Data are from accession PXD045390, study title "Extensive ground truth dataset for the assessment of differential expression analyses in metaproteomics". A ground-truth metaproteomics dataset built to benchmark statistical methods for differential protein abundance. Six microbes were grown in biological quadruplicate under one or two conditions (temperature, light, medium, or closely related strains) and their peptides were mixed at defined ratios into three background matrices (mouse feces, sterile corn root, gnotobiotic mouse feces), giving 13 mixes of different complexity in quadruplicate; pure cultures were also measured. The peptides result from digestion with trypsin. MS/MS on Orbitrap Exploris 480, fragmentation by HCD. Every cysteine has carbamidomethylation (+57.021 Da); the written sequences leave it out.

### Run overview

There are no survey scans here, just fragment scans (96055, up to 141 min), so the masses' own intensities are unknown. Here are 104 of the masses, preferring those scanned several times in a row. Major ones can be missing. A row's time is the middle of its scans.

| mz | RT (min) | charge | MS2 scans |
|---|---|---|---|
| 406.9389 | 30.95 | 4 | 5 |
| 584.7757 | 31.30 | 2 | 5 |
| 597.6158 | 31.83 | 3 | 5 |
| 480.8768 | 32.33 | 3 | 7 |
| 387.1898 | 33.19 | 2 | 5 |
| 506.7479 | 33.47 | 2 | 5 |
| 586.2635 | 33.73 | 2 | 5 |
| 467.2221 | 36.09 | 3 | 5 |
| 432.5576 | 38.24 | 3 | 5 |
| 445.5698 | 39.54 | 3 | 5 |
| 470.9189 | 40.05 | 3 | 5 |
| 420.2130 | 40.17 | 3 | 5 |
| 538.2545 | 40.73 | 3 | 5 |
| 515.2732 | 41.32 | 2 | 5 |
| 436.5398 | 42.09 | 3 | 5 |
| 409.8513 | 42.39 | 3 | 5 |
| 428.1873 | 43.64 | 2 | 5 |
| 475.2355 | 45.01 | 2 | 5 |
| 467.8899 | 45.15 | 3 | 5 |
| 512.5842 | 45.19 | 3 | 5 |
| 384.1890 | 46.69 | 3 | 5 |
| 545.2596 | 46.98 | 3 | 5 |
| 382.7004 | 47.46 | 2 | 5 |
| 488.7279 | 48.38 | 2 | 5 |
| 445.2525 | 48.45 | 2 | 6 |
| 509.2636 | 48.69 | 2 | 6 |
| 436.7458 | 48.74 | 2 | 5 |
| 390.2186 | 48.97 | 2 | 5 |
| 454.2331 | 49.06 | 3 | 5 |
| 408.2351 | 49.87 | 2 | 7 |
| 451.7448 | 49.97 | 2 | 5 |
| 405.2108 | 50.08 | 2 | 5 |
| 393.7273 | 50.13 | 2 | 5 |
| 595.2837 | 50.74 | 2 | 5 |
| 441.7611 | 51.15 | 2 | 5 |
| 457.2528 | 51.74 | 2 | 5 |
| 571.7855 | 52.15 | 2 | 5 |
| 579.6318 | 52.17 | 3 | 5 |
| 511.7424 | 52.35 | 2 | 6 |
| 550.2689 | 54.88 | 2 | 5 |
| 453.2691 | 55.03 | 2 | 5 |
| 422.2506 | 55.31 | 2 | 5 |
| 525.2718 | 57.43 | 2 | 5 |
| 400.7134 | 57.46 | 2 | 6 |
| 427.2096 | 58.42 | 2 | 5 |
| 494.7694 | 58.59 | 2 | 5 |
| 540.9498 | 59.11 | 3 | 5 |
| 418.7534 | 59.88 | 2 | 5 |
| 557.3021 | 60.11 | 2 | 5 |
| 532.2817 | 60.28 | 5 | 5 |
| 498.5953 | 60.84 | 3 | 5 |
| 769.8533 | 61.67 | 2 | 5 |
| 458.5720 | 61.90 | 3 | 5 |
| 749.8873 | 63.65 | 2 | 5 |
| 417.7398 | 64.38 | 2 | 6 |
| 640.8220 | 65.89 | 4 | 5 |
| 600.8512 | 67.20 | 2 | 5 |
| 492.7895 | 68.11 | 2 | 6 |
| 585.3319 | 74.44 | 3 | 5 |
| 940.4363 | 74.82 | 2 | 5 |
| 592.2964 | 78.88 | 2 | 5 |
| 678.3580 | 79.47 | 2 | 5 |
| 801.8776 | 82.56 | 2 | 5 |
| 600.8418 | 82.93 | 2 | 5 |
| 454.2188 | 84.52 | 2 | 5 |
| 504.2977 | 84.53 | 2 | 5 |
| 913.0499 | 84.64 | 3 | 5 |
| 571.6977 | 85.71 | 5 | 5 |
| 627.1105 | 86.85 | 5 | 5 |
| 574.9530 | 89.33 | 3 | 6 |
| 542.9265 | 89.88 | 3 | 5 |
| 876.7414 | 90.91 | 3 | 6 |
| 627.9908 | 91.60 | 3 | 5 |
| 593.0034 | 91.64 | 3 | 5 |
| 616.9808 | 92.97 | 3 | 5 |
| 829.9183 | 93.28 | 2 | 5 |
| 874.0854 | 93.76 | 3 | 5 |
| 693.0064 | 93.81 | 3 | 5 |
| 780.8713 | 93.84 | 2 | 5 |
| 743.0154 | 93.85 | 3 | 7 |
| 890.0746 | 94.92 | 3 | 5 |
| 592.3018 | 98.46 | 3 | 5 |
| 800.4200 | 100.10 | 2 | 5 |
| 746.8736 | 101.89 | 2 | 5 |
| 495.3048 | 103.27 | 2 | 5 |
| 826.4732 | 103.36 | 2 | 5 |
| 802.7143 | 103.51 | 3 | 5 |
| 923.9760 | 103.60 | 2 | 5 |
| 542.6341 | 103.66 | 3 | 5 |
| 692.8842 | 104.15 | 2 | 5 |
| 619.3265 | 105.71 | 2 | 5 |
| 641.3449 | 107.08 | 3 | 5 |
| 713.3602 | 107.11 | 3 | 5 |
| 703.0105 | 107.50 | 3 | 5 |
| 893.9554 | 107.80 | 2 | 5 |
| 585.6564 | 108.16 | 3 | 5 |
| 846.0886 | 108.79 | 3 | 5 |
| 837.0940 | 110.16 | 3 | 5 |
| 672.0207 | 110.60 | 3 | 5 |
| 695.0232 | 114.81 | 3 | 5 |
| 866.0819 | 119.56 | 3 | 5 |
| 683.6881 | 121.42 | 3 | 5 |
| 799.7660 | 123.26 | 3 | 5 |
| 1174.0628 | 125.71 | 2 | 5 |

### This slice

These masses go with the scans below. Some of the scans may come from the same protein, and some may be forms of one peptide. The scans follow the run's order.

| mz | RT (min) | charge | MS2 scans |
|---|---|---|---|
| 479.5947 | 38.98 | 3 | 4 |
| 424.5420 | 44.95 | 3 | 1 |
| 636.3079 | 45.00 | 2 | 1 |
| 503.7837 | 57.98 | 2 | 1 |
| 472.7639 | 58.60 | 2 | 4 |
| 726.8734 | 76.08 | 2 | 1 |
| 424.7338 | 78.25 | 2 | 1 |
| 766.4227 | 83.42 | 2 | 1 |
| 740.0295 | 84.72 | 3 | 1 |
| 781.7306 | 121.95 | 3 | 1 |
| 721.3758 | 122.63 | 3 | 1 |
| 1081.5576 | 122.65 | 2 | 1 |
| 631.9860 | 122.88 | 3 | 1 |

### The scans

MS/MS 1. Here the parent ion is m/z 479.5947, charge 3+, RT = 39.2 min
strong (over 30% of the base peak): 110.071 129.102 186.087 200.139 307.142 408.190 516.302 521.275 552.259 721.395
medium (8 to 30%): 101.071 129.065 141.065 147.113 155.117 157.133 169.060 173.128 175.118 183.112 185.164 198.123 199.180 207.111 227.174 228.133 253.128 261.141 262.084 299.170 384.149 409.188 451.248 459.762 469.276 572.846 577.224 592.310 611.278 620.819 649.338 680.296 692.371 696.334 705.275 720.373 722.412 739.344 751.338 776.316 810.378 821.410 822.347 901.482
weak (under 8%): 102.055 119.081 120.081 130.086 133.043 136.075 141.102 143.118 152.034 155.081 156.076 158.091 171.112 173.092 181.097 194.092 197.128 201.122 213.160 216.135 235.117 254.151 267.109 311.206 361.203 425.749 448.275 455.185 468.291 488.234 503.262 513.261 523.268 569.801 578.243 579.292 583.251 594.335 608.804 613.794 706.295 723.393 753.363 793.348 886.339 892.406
Likeliest peptide: unidentified

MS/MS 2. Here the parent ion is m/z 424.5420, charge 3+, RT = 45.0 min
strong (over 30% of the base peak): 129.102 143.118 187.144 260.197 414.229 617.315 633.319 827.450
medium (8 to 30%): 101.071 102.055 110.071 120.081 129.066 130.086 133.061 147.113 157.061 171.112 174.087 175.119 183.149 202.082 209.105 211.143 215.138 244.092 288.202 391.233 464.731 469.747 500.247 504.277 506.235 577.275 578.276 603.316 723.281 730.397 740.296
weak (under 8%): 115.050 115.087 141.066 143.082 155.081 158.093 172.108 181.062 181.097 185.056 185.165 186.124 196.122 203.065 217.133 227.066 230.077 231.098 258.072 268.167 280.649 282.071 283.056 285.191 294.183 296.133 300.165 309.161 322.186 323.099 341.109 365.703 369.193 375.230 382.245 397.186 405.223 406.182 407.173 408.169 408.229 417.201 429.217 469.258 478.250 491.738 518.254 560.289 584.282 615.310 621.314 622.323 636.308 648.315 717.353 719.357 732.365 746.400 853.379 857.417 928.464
Likeliest peptide: NSDQPLGHTFR
How sure: 99%
Not ruled out: none found
From: IclR family transcriptional regulatory protein (pRL100133, Q1M816, Rhizobium johnstonii)
Explained peaks:
| m/z | ion |
|---|---|
| 175.12 | y1 |
| 322.19 | y2 |
| 560.29 | y4 |
| 280.65 | y4 2+ |
| 617.32 | y5 |
| 309.16 | y5 2+ |
| 730.40 | y6 |
| 365.70 | y6 2+ |
| 827.45 | y7 |
| 414.23 | y7 2+ |
| 202.08 | b2 |
| 158.09 | y1-NH3 |
| 405.22 | y3-H2O |
| 469.26 | y8-H2O 2+ |
| 469.75 | y8-NH3 2+ |
| 185.06 | b2-NH3 |
| 174.09 | a2 |
| 636.31 | p 2+ |
| 268.17 | internal-PLG |
| 296.13 | internal-GHT |
| 101.07 | immonium Q |
| 110.07 | immonium H |
| 120.08 | immonium F |

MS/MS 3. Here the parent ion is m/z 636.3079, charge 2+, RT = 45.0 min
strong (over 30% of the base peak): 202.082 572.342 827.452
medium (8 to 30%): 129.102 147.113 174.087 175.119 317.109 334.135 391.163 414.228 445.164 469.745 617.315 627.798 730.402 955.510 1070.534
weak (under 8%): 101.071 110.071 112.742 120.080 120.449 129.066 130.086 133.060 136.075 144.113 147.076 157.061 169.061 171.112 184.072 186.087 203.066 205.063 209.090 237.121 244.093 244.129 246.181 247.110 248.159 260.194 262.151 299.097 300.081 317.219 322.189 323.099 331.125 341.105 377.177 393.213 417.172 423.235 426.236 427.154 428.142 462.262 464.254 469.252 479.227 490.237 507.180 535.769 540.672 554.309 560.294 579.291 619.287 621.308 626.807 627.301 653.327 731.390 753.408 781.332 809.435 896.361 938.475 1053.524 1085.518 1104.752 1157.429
Same neutral mass as scan 2, in a different charge state and at about the same time. Recurring here: scan 2's b2, y1, y2, y4, y5, y6, y7 and y7 2+.
Likeliest peptide: NSDQPLGHTFR
How sure: 99%
Not ruled out: none found
From: IclR family transcriptional regulatory protein (pRL100133, Q1M816, Rhizobium johnstonii)
Explained peaks:
| m/z | ion |
|---|---|
| 175.12 | y1 |
| 322.19 | y2 |
| 423.24 | y3 |
| 560.29 | y4 |
| 617.32 | y5 |
| 730.40 | y6 |
| 827.45 | y7 |
| 414.23 | y7 2+ |
| 955.51 | y8 |
| 1070.53 | y9 |
| 535.77 | y9 2+ |
| 579.29 | y10 2+ |
| 202.08 | b2 |
| 317.11 | b3 |
| 445.16 | b4 |
| 809.44 | y7-H2O |
| 938.48 | y8-NH3 |
| 469.25 | y8-H2O 2+ |
| 469.75 | y8-NH3 2+ |
| 184.07 | b2-H2O |
| 299.10 | b3-H2O |
| 300.08 | b3-NH3 |
| 427.15 | b4-H2O |
| 428.14 | b4-NH3 |
| 174.09 | a2 |
| 417.17 | a4 |
| 627.30 | p-H2O 2+ |
| 627.80 | p-NH3 2+ |
| 171.11 | internal-LG |
| 203.07 | internal-SD |
| 244.09 | internal-DQ |
| 331.13 | internal-SDQ |
| 101.07 | immonium Q |
| 110.07 | immonium H |
| 120.08 | immonium F |

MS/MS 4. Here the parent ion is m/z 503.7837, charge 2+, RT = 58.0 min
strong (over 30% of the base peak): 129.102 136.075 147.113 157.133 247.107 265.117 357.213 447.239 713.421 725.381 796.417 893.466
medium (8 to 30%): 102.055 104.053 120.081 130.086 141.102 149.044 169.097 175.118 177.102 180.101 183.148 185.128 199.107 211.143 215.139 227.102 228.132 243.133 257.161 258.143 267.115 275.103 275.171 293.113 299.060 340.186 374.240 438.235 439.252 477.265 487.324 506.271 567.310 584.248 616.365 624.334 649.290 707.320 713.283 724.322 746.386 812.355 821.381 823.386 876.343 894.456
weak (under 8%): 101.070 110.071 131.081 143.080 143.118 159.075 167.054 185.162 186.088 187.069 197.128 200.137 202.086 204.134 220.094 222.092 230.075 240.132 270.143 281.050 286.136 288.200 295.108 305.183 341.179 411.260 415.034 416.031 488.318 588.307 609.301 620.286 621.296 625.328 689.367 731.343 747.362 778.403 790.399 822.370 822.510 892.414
Likeliest peptide: LPATFTATGK
How sure: 99%
Not ruled out: none found
From: IclR family transcriptional regulatory protein (pRL100133, Q1M816, Rhizobium johnstonii)
Explained peaks:
| m/z | ion |
|---|---|
| 147.11 | y1 |
| 204.13 | y2 |
| 305.18 | y3 |
| 477.27 | y5 |
| 624.33 | y6 |
| 725.38 | y7 |
| 796.42 | y8 |
| 893.47 | y9 |
| 447.24 | y9 2+ |
| 211.14 | b2 |
| 129.10 | y1-H2O |
| 130.09 | y1-NH3 |
| 778.40 | y8-H2O |
| 438.24 | y9-H2O 2+ |
| 183.15 | a2 |
| 270.14 | internal-PAT |
| 120.08 | immonium F |

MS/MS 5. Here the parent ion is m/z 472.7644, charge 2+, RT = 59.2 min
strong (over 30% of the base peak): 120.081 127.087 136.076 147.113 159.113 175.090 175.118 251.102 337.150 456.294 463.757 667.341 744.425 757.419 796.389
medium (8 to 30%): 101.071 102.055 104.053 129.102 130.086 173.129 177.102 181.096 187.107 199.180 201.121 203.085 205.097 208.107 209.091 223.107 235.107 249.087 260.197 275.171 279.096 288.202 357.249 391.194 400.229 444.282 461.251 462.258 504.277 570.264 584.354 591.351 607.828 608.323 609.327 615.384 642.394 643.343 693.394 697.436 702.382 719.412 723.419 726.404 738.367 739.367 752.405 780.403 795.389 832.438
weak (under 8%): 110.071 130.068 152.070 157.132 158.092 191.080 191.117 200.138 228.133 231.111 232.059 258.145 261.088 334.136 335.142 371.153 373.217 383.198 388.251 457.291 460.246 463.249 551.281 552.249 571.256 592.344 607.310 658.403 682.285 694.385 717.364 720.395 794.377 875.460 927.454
Likeliest peptide: QPQFSPLK
How sure: 90%
Not ruled out: none found
From: ATP synthase subunit alpha (atpA, Q1MAZ0, Rhizobium johnstonii)
Explained peaks:
| m/z | ion |
|---|---|
| 147.11 | y1 |
| 260.20 | y2 |
| 357.25 | y3 |
| 444.28 | y4 |
| 591.35 | y5 |
| 719.41 | y6 |
| 129.10 | y1-H2O |
| 130.09 | y1-NH3 |
| 702.38 | y6-NH3 |
| 208.11 | b2-H2O |
| 209.09 | b2-NH3 |
| 337.15 | b3-NH3 |
| 570.26 | b5-H2O |
| 571.26 | b5-NH3 |
| 780.40 | b7-H2O |
| 101.07 | a1 |
| 463.76 | p-H2O 2+ |
| 120.08 | immonium F |

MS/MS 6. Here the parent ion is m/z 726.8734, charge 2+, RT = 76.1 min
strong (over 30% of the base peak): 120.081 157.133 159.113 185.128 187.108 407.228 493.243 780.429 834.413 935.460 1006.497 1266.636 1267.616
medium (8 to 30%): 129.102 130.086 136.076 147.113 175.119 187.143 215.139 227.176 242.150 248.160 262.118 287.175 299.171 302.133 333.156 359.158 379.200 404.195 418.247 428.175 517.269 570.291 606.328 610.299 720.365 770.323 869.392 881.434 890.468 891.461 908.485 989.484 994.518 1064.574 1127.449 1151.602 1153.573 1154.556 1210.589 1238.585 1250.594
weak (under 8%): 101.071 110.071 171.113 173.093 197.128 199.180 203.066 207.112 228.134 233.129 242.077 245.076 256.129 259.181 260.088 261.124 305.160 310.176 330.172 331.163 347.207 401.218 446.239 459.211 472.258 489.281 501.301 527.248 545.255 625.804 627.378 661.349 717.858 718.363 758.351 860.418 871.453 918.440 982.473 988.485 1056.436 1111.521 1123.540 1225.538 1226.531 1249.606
Likeliest peptide: SVDSGVQPLYPYK
How sure: 99%
Not ruled out: none found
From: Transmembrane protein (RL0238, Q1MMS5, Rhizobium johnstonii)
Explained peaks:
| m/z | ion |
|---|---|
| 147.11 | y1 |
| 310.18 | y2 |
| 407.23 | y3 |
| 570.29 | y4 |
| 780.43 | y6 |
| 908.49 | y7 |
| 1064.57 | y9 |
| 1151.60 | y10 |
| 1266.64 | y11 |
| 187.11 | b2 |
| 302.13 | b3 |
| 545.26 | b6 |
| 129.10 | y1-H2O |
| 130.09 | y1-NH3 |
| 891.46 | y7-NH3 |
| 1249.61 | y11-NH3 |
| 428.18 | b5-H2O |
| 527.25 | b6-H2O |
| 159.11 | a2 |
| 717.86 | p-H2O 2+ |
| 718.36 | p-NH3 2+ |
| 242.08 | internal-DSG-H2O |
| 260.09 | internal-DSG |
| 359.16 | internal-VDSG |
| 101.07 | immonium Q |
| 136.08 | immonium Y |
Probably mixed in: ALGGFATNNINMTK (2+), giving b2 185.13, b3 242.15, y2 248.16, b4 299.17, y3 379.20, b5 446.24, y4 493.24, y5 606.33, y6 720.37, y7 834.41, y8 935.46, y9 1006.50, y11 1210.59

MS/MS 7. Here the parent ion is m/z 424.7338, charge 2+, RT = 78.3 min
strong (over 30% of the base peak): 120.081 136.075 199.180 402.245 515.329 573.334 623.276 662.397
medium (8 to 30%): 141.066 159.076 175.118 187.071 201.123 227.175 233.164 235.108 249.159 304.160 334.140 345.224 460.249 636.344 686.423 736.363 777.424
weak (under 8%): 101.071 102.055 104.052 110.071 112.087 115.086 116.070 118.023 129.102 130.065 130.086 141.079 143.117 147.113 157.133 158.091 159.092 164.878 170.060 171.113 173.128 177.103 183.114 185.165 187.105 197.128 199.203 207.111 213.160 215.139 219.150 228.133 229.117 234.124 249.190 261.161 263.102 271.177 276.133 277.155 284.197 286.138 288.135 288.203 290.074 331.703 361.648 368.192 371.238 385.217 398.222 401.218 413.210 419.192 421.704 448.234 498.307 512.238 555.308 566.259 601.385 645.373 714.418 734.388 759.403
Likeliest peptide: ADFLNLR
How sure: 95%
Not ruled out: none found
From: Short-chain dehydrogenase/oxidoreductase (pRL120292, Q1M4G8, Rhizobium johnstonii)
Explained peaks:
| m/z | ion |
|---|---|
| 175.12 | y1 |
| 288.20 | y2 |
| 402.25 | y3 |
| 515.33 | y4 |
| 662.40 | y5 |
| 331.70 | y5 2+ |
| 777.42 | y6 |
| 187.07 | b2 |
| 334.14 | b3 |
| 158.09 | y1-NH3 |
| 271.18 | y2-NH3 |
| 385.22 | y3-NH3 |
| 498.31 | y4-NH3 |
| 645.37 | y5-NH3 |
| 159.08 | a2 |
| 228.13 | internal-LN |
| 233.16 | internal-FL-CO |
| 235.11 | internal-DF-CO |
| 261.16 | internal-FL |
| 263.10 | internal-DF |
| 112.09 | immonium R-NH3 |
| 120.08 | immonium F |

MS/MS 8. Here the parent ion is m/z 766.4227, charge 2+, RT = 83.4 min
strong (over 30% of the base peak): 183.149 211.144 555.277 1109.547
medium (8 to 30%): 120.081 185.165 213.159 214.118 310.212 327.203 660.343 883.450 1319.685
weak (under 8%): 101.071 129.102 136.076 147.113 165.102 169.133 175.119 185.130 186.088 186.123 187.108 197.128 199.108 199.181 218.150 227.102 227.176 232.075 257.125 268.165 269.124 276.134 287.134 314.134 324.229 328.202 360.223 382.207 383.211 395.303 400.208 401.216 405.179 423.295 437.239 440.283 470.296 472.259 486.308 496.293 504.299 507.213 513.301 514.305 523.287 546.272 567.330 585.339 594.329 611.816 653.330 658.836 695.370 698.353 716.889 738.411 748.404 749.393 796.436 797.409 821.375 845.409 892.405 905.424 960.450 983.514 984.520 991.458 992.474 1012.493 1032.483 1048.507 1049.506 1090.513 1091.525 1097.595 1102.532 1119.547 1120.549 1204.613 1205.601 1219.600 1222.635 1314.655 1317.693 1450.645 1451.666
Likeliest peptide: VLPLPESTTAYAAAK
How sure: 99%
Not ruled out: none found
From: Short-chain dehydrogenase/oxidoreductase (pRL120292, Q1M4G8, Rhizobium johnstonii)
Explained peaks:
| m/z | ion |
|---|---|
| 147.11 | y1 |
| 218.15 | y2 |
| 360.22 | y4 |
| 523.29 | y5 |
| 594.33 | y6 |
| 695.37 | y7 |
| 883.45 | y9 |
| 1012.49 | y10 |
| 1109.55 | y11 |
| 555.28 | y11 2+ |
| 1222.64 | y12 |
| 611.82 | y12 2+ |
| 1319.69 | y13 |
| 660.34 | y13 2+ |
| 716.89 | y14 2+ |
| 213.16 | b2 |
| 310.21 | b3 |
| 423.30 | b4 |
| 129.10 | y1-H2O |
| 1091.53 | y11-H2O |
| 546.27 | y11-H2O 2+ |
| 1204.61 | y12-H2O |
| 1205.60 | y12-NH3 |
| 185.17 | a2 |
| 395.30 | a4 |
| 183.15 | internal-LP-CO |
| 199.11 | internal-PE-CO |
| 211.14 | internal-LP |
| 214.12 | internal-AAA |
| 227.10 | internal-PE |
| 314.13 | internal-PES |
| 324.23 | internal-LPL |
| 437.24 | internal-PLPE |
| 136.08 | immonium Y |

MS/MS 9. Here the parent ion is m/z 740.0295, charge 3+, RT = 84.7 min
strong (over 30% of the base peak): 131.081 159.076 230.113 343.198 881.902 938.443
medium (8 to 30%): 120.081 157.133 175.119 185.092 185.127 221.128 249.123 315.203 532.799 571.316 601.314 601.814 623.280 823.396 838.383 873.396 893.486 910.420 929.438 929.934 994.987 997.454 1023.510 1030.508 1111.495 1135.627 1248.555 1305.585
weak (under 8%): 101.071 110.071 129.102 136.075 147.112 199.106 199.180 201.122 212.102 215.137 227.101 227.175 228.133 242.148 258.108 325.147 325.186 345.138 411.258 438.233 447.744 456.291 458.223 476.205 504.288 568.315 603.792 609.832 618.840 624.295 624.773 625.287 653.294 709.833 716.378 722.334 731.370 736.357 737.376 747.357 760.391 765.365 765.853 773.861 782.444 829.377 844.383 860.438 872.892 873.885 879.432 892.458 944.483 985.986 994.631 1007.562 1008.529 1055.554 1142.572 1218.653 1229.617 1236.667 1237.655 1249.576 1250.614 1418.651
Likeliest peptide: SAAILSEQLGHNSSSLFRDEG
How sure: 99%
Not ruled out: none found
From: IclR family transcriptional regulatory protein (pRL100133, Q1M816, Rhizobium johnstonii)
Explained peaks:
| m/z | ion |
|---|---|
| 476.21 | y4 |
| 623.28 | y5 |
| 736.36 | y6 |
| 823.40 | y7 |
| 910.42 | y8 |
| 997.45 | y9 |
| 1111.50 | y10 |
| 1248.56 | y11 |
| 624.77 | y11 2+ |
| 1305.59 | y12 |
| 653.29 | y12 2+ |
| 1418.65 | y13 |
| 709.83 | y13 2+ |
| 773.86 | y14 2+ |
| 838.38 | y15 2+ |
| 881.90 | y16 2+ |
| 938.44 | y17 2+ |
| 994.99 | y18 2+ |
| 1030.51 | y19 2+ |
| 159.08 | b2 |
| 230.11 | b3 |
| 343.20 | b4 |
| 765.37 | y14-NH3 2+ |
| 829.38 | y15-H2O 2+ |
| 872.89 | y16-H2O 2+ |
| 873.40 | y16-NH3 2+ |
| 929.44 | y17-H2O 2+ |
| 929.93 | y17-NH3 2+ |
| 985.99 | y18-H2O 2+ |
| 212.10 | b3-H2O |
| 325.19 | b4-H2O |
| 131.08 | a2 |
| 315.20 | a4 |
| 157.13 | internal-AI-CO |
| 185.13 | internal-AI |
| 199.18 | internal-IL-CO |
| 201.12 | internal-LS |
| 227.18 | internal-IL |
| 242.15 | internal-QL |
| 258.11 | internal-EQ |
| 345.14 | internal-SEQ |
| 458.22 | internal-LSEQ |
| 504.29 | internal-SLFR |
| 101.07 | immonium Q |
| 110.07 | immonium H |
| 120.08 | immonium F |

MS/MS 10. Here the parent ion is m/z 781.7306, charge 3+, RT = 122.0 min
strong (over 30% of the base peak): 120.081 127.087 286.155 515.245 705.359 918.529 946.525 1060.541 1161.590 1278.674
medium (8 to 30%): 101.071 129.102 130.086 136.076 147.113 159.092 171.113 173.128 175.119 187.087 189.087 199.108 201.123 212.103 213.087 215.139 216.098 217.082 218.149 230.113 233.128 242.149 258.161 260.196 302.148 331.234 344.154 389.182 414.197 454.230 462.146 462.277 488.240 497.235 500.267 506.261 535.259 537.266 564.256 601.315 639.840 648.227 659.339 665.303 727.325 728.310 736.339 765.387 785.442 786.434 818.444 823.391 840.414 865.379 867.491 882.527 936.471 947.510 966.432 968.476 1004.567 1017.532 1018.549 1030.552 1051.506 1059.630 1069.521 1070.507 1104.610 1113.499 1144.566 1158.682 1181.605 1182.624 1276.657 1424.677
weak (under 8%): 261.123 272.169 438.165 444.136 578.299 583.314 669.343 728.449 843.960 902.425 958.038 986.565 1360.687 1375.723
Likeliest peptide: PTSQTPDIQTLTNQINEMLAK
How sure: 99%
Not ruled out: none found
From: Phasin family protein (pRL100120, Q1M830, Rhizobium johnstonii)
Explained peaks:
| m/z | ion |
|---|---|
| 147.11 | y1 |
| 218.15 | y2 |
| 331.23 | y3 |
| 462.28 | y4 |
| 705.36 | y6 |
| 818.44 | y7 |
| 1060.54 | y9 |
| 1161.59 | y10 |
| 1375.72 | y12 |
| 199.11 | b2 |
| 414.20 | b4 |
| 515.25 | b5 |
| 727.33 | b7 |
| 840.41 | b8 |
| 968.48 | b9 |
| 1069.52 | b10 |
| 129.10 | y1-H2O |
| 130.09 | y1-NH3 |
| 201.12 | y2-NH3 |
| 1144.57 | y10-NH3 |
| 497.24 | b5-H2O |
| 1051.51 | b10-H2O |
| 171.11 | a2 |
| 344.15 | internal-TNQ |
| 454.23 | internal-PDIQ |
| 101.07 | immonium Q |
Probably mixed in: DTPGFYLQPTLFTEATNQM[Oxidation]R (3+), giving y1 175.12, b2 217.08, y4 564.26, y5 665.30, y6 736.34, y7 865.38, y8 966.43, y9 1113.50, y12 1424.68

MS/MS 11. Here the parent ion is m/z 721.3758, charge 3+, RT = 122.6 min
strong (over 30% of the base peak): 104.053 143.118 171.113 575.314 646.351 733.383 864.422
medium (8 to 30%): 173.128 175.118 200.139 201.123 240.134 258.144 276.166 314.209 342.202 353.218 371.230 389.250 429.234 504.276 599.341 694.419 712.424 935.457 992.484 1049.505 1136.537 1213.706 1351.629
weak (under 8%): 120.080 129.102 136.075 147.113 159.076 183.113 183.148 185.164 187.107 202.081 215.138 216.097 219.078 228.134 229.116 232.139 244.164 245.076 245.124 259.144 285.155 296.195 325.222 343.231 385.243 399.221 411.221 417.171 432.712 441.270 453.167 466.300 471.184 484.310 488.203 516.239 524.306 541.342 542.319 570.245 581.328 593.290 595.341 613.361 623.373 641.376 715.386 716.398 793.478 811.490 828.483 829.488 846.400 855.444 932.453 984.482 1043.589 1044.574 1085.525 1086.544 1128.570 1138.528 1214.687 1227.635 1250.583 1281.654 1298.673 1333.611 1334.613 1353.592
Likeliest peptide: AVSILDLVTNSGGAMSAADITR
How sure: 99%
Not ruled out: none found
From: IclR family transcriptional regulatory protein (pRL100133, Q1M816, Rhizobium johnstonii)
Explained peaks:
| m/z | ion |
|---|---|
| 175.12 | y1 |
| 276.17 | y2 |
| 389.25 | y3 |
| 504.28 | y4 |
| 575.31 | y5 |
| 646.35 | y6 |
| 733.38 | y7 |
| 864.42 | y8 |
| 432.71 | y8 2+ |
| 935.46 | y9 |
| 992.48 | y10 |
| 1049.51 | y11 |
| 1136.54 | y12 |
| 1250.58 | y13 |
| 1351.63 | y14 |
| 171.11 | b2 |
| 258.14 | b3 |
| 371.23 | b4 |
| 484.31 | b5 |
| 599.34 | b6 |
| 712.42 | b7 |
| 811.49 | b8 |
| 259.14 | y2-NH3 |
| 1333.61 | y14-H2O |
| 1334.61 | y14-NH3 |
| 240.13 | b3-H2O |
| 353.22 | b4-H2O |
| 466.30 | b5-H2O |
| 581.33 | b6-H2O |
| 694.42 | b7-H2O |
| 793.48 | b8-H2O |
| 1281.65 | b14-NH3 |
| 143.12 | a2 |
| 343.23 | a4 |
| 159.08 | internal-SA |
| 173.13 | internal-SI-CO |
| 183.11 | internal-SI-H2O |
| 187.11 | internal-VS |
| 201.12 | internal-SI |
| 202.08 | internal-NS |
| 215.14 | internal-IT |
| 216.10 | internal-TN |
| 219.08 | internal-MS |
| 229.12 | internal-LD |
| 296.20 | internal-SIL-H2O |
| 314.21 | internal-SIL |
| 342.20 | internal-ILD |
| 429.23 | internal-SILD |
| 441.27 | internal-LDLV |
| 104.05 | immonium M |

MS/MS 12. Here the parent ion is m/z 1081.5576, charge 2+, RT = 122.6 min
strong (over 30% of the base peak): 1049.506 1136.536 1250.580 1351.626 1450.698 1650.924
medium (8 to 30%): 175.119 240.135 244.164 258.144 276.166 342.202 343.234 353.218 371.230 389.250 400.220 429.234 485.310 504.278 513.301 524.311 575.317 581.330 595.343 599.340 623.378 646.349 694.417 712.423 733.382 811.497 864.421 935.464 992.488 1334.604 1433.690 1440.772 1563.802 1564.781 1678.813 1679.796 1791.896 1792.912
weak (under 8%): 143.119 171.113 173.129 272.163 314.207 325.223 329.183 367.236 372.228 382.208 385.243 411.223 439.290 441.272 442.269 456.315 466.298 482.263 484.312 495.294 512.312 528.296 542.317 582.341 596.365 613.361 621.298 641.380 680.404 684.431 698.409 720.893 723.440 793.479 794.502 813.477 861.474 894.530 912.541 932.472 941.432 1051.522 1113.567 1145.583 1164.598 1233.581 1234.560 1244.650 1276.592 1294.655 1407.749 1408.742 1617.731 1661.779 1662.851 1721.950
The same neutral mass as scan 11, at another charge and at about the same time. Shared peaks include that scan's y7, y8, y9, y10, y11, y12, y13 and y14.
Likeliest peptide: AVSILDLVTNSGGAMSAADITR
How sure: 99%
Not ruled out: none found
From: IclR family transcriptional regulatory protein (pRL100133, Q1M816, Rhizobium johnstonii)
Explained peaks:
| m/z | ion |
|---|---|
| 175.12 | y1 |
| 276.17 | y2 |
| 389.25 | y3 |
| 504.28 | y4 |
| 575.32 | y5 |
| 646.35 | y6 |
| 733.38 | y7 |
| 864.42 | y8 |
| 935.46 | y9 |
| 992.49 | y10 |
| 1049.51 | y11 |
| 1136.54 | y12 |
| 1250.58 | y13 |
| 1351.63 | y14 |
| 1450.70 | y15 |
| 1678.81 | y17 |
| 1791.90 | y18 |
| 171.11 | b2 |
| 258.14 | b3 |
| 371.23 | b4 |
| 484.31 | b5 |
| 599.34 | b6 |
| 712.42 | b7 |
| 811.50 | b8 |
| 912.54 | b9 |
| 372.23 | y3-NH3 |
| 1334.60 | y14-NH3 |
| 1661.78 | y17-NH3 |
| 240.14 | b3-H2O |
| 353.22 | b4-H2O |
| 466.30 | b5-H2O |
| 581.33 | b6-H2O |
| 694.42 | b7-H2O |
| 793.48 | b8-H2O |
| 894.53 | b9-H2O |
| 143.12 | a2 |
| 343.23 | a4 |
| 456.32 | a5 |
| 684.43 | a7 |
| 314.21 | internal-SIL |
| 342.20 | internal-ILD |
| 429.23 | internal-SILD |
| 441.27 | internal-LDLV |
| 1792.91 | y18 isotope |
Probably mixed in: LTGVAAPLPVVNVDTDMIIPK (2+), giving y2 244.16, b3 272.16, b5 442.27, b6 513.30, b8 723.44, y8 932.47, y10 1145.58, y11 1244.65, y13 1440.77, y15 1650.92, y16 1721.95

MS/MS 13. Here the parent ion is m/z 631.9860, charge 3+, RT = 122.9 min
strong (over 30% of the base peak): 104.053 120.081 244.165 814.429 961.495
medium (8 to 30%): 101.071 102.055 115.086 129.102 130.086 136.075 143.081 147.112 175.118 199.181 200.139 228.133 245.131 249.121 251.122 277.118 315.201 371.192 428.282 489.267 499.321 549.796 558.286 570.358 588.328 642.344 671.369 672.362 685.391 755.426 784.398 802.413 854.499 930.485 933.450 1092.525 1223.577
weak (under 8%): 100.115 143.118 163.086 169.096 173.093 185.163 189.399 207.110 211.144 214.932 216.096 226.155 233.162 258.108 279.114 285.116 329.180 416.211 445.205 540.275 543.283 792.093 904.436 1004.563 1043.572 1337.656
Likeliest peptide: AASSQLLMMFEDAALAPK
How sure: 99%
Not ruled out: none found
From: Phasin family protein (pRL100120, Q1M830, Rhizobium johnstonii)
Explained peaks:
| m/z | ion |
|---|---|
| 147.11 | y1 |
| 244.17 | y2 |
| 315.20 | y3 |
| 428.28 | y4 |
| 499.32 | y5 |
| 570.36 | y6 |
| 685.39 | y7 |
| 814.43 | y8 |
| 961.50 | y9 |
| 1092.53 | y10 |
| 1223.58 | y11 |
| 143.08 | b2 |
| 445.21 | b5 |
| 558.29 | b6 |
| 671.37 | b7 |
| 802.41 | b8 |
| 933.45 | b9 |
| 129.10 | y1-H2O |
| 130.09 | y1-NH3 |
| 226.16 | y2-H2O |
| 540.28 | b6-H2O |
| 784.40 | b8-H2O |
| 115.09 | a2 |
| 169.10 | internal-AP |
| 216.10 | internal-SQ |
| 245.13 | internal-LM |
| 249.12 | internal-FE-CO |
| 251.12 | internal-MF-CO |
| 258.11 | internal-DAA |
| 277.12 | internal-FE |
| 279.11 | internal-MF |
| 329.18 | internal-SQL |
| 371.19 | internal-DAAL |
| 416.21 | internal-SSQL |
| 101.07 | immonium Q |
| 102.06 | immonium E |
| 104.05 | immonium M |
| 120.08 | immonium F |

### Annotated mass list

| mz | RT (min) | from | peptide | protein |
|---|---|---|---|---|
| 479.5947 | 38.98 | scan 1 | no label | - |
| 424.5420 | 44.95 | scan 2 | NSDQPLGHTFR | IclR family transcriptional regulatory protein (Q1M816) |
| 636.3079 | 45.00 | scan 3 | NSDQPLGHTFR | IclR family transcriptional regulatory protein (Q1M816) |
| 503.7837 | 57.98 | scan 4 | LPATFTATGK | IclR family transcriptional regulatory protein (Q1M816) |
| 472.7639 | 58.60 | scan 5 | QPQFSPLK | atpA |
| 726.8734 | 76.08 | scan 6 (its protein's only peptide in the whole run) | SVDSGVQPLYPYK | Transmembrane protein (Q1MMS5) (rests on one peptide) |
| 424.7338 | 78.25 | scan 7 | ADFLNLR | Short-chain dehydrogenase/oxidoreductase (Q1M4G8) |
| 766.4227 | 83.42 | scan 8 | VLPLPESTTAYAAAK | Short-chain dehydrogenase/oxidoreductase (Q1M4G8) |
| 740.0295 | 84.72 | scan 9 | SAAILSEQLGHNSSSLFRDEG | IclR family transcriptional regulatory protein (Q1M816) |
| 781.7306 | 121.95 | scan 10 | PTSQTPDIQTLTNQINEMLAK | Phasin family protein (Q1M830) |
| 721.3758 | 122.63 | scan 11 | AVSILDLVTNSGGAMSAADITR | IclR family transcriptional regulatory protein (Q1M816) |
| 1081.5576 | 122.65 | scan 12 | AVSILDLVTNSGGAMSAADITR | IclR family transcriptional regulatory protein (Q1M816) |
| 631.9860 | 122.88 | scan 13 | AASSQLLMMFEDAALAPK | Phasin family protein (Q1M830) |

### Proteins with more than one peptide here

- Scans 2, 3, 4, 9, 11 and 12: 4 peptides of IclR family transcriptional regulatory protein (pRL100133, Q1M816, Rhizobium johnstonii). These scans cover residues 29-50, 135-145, 150-159 and 258-278 of its 278 residues.
- Scans 7 and 8: 2 peptides of Short-chain dehydrogenase/oxidoreductase (pRL120292, Q1M4G8, Rhizobium johnstonii). These scans cover residues 2-8 and 141-155 of its 259 residues.
- Scans 10 and 13: 2 peptides of Phasin family protein (pRL100120, Q1M830, Rhizobium johnstonii). These scans cover residues 2-22 and 68-85 of its 141 residues.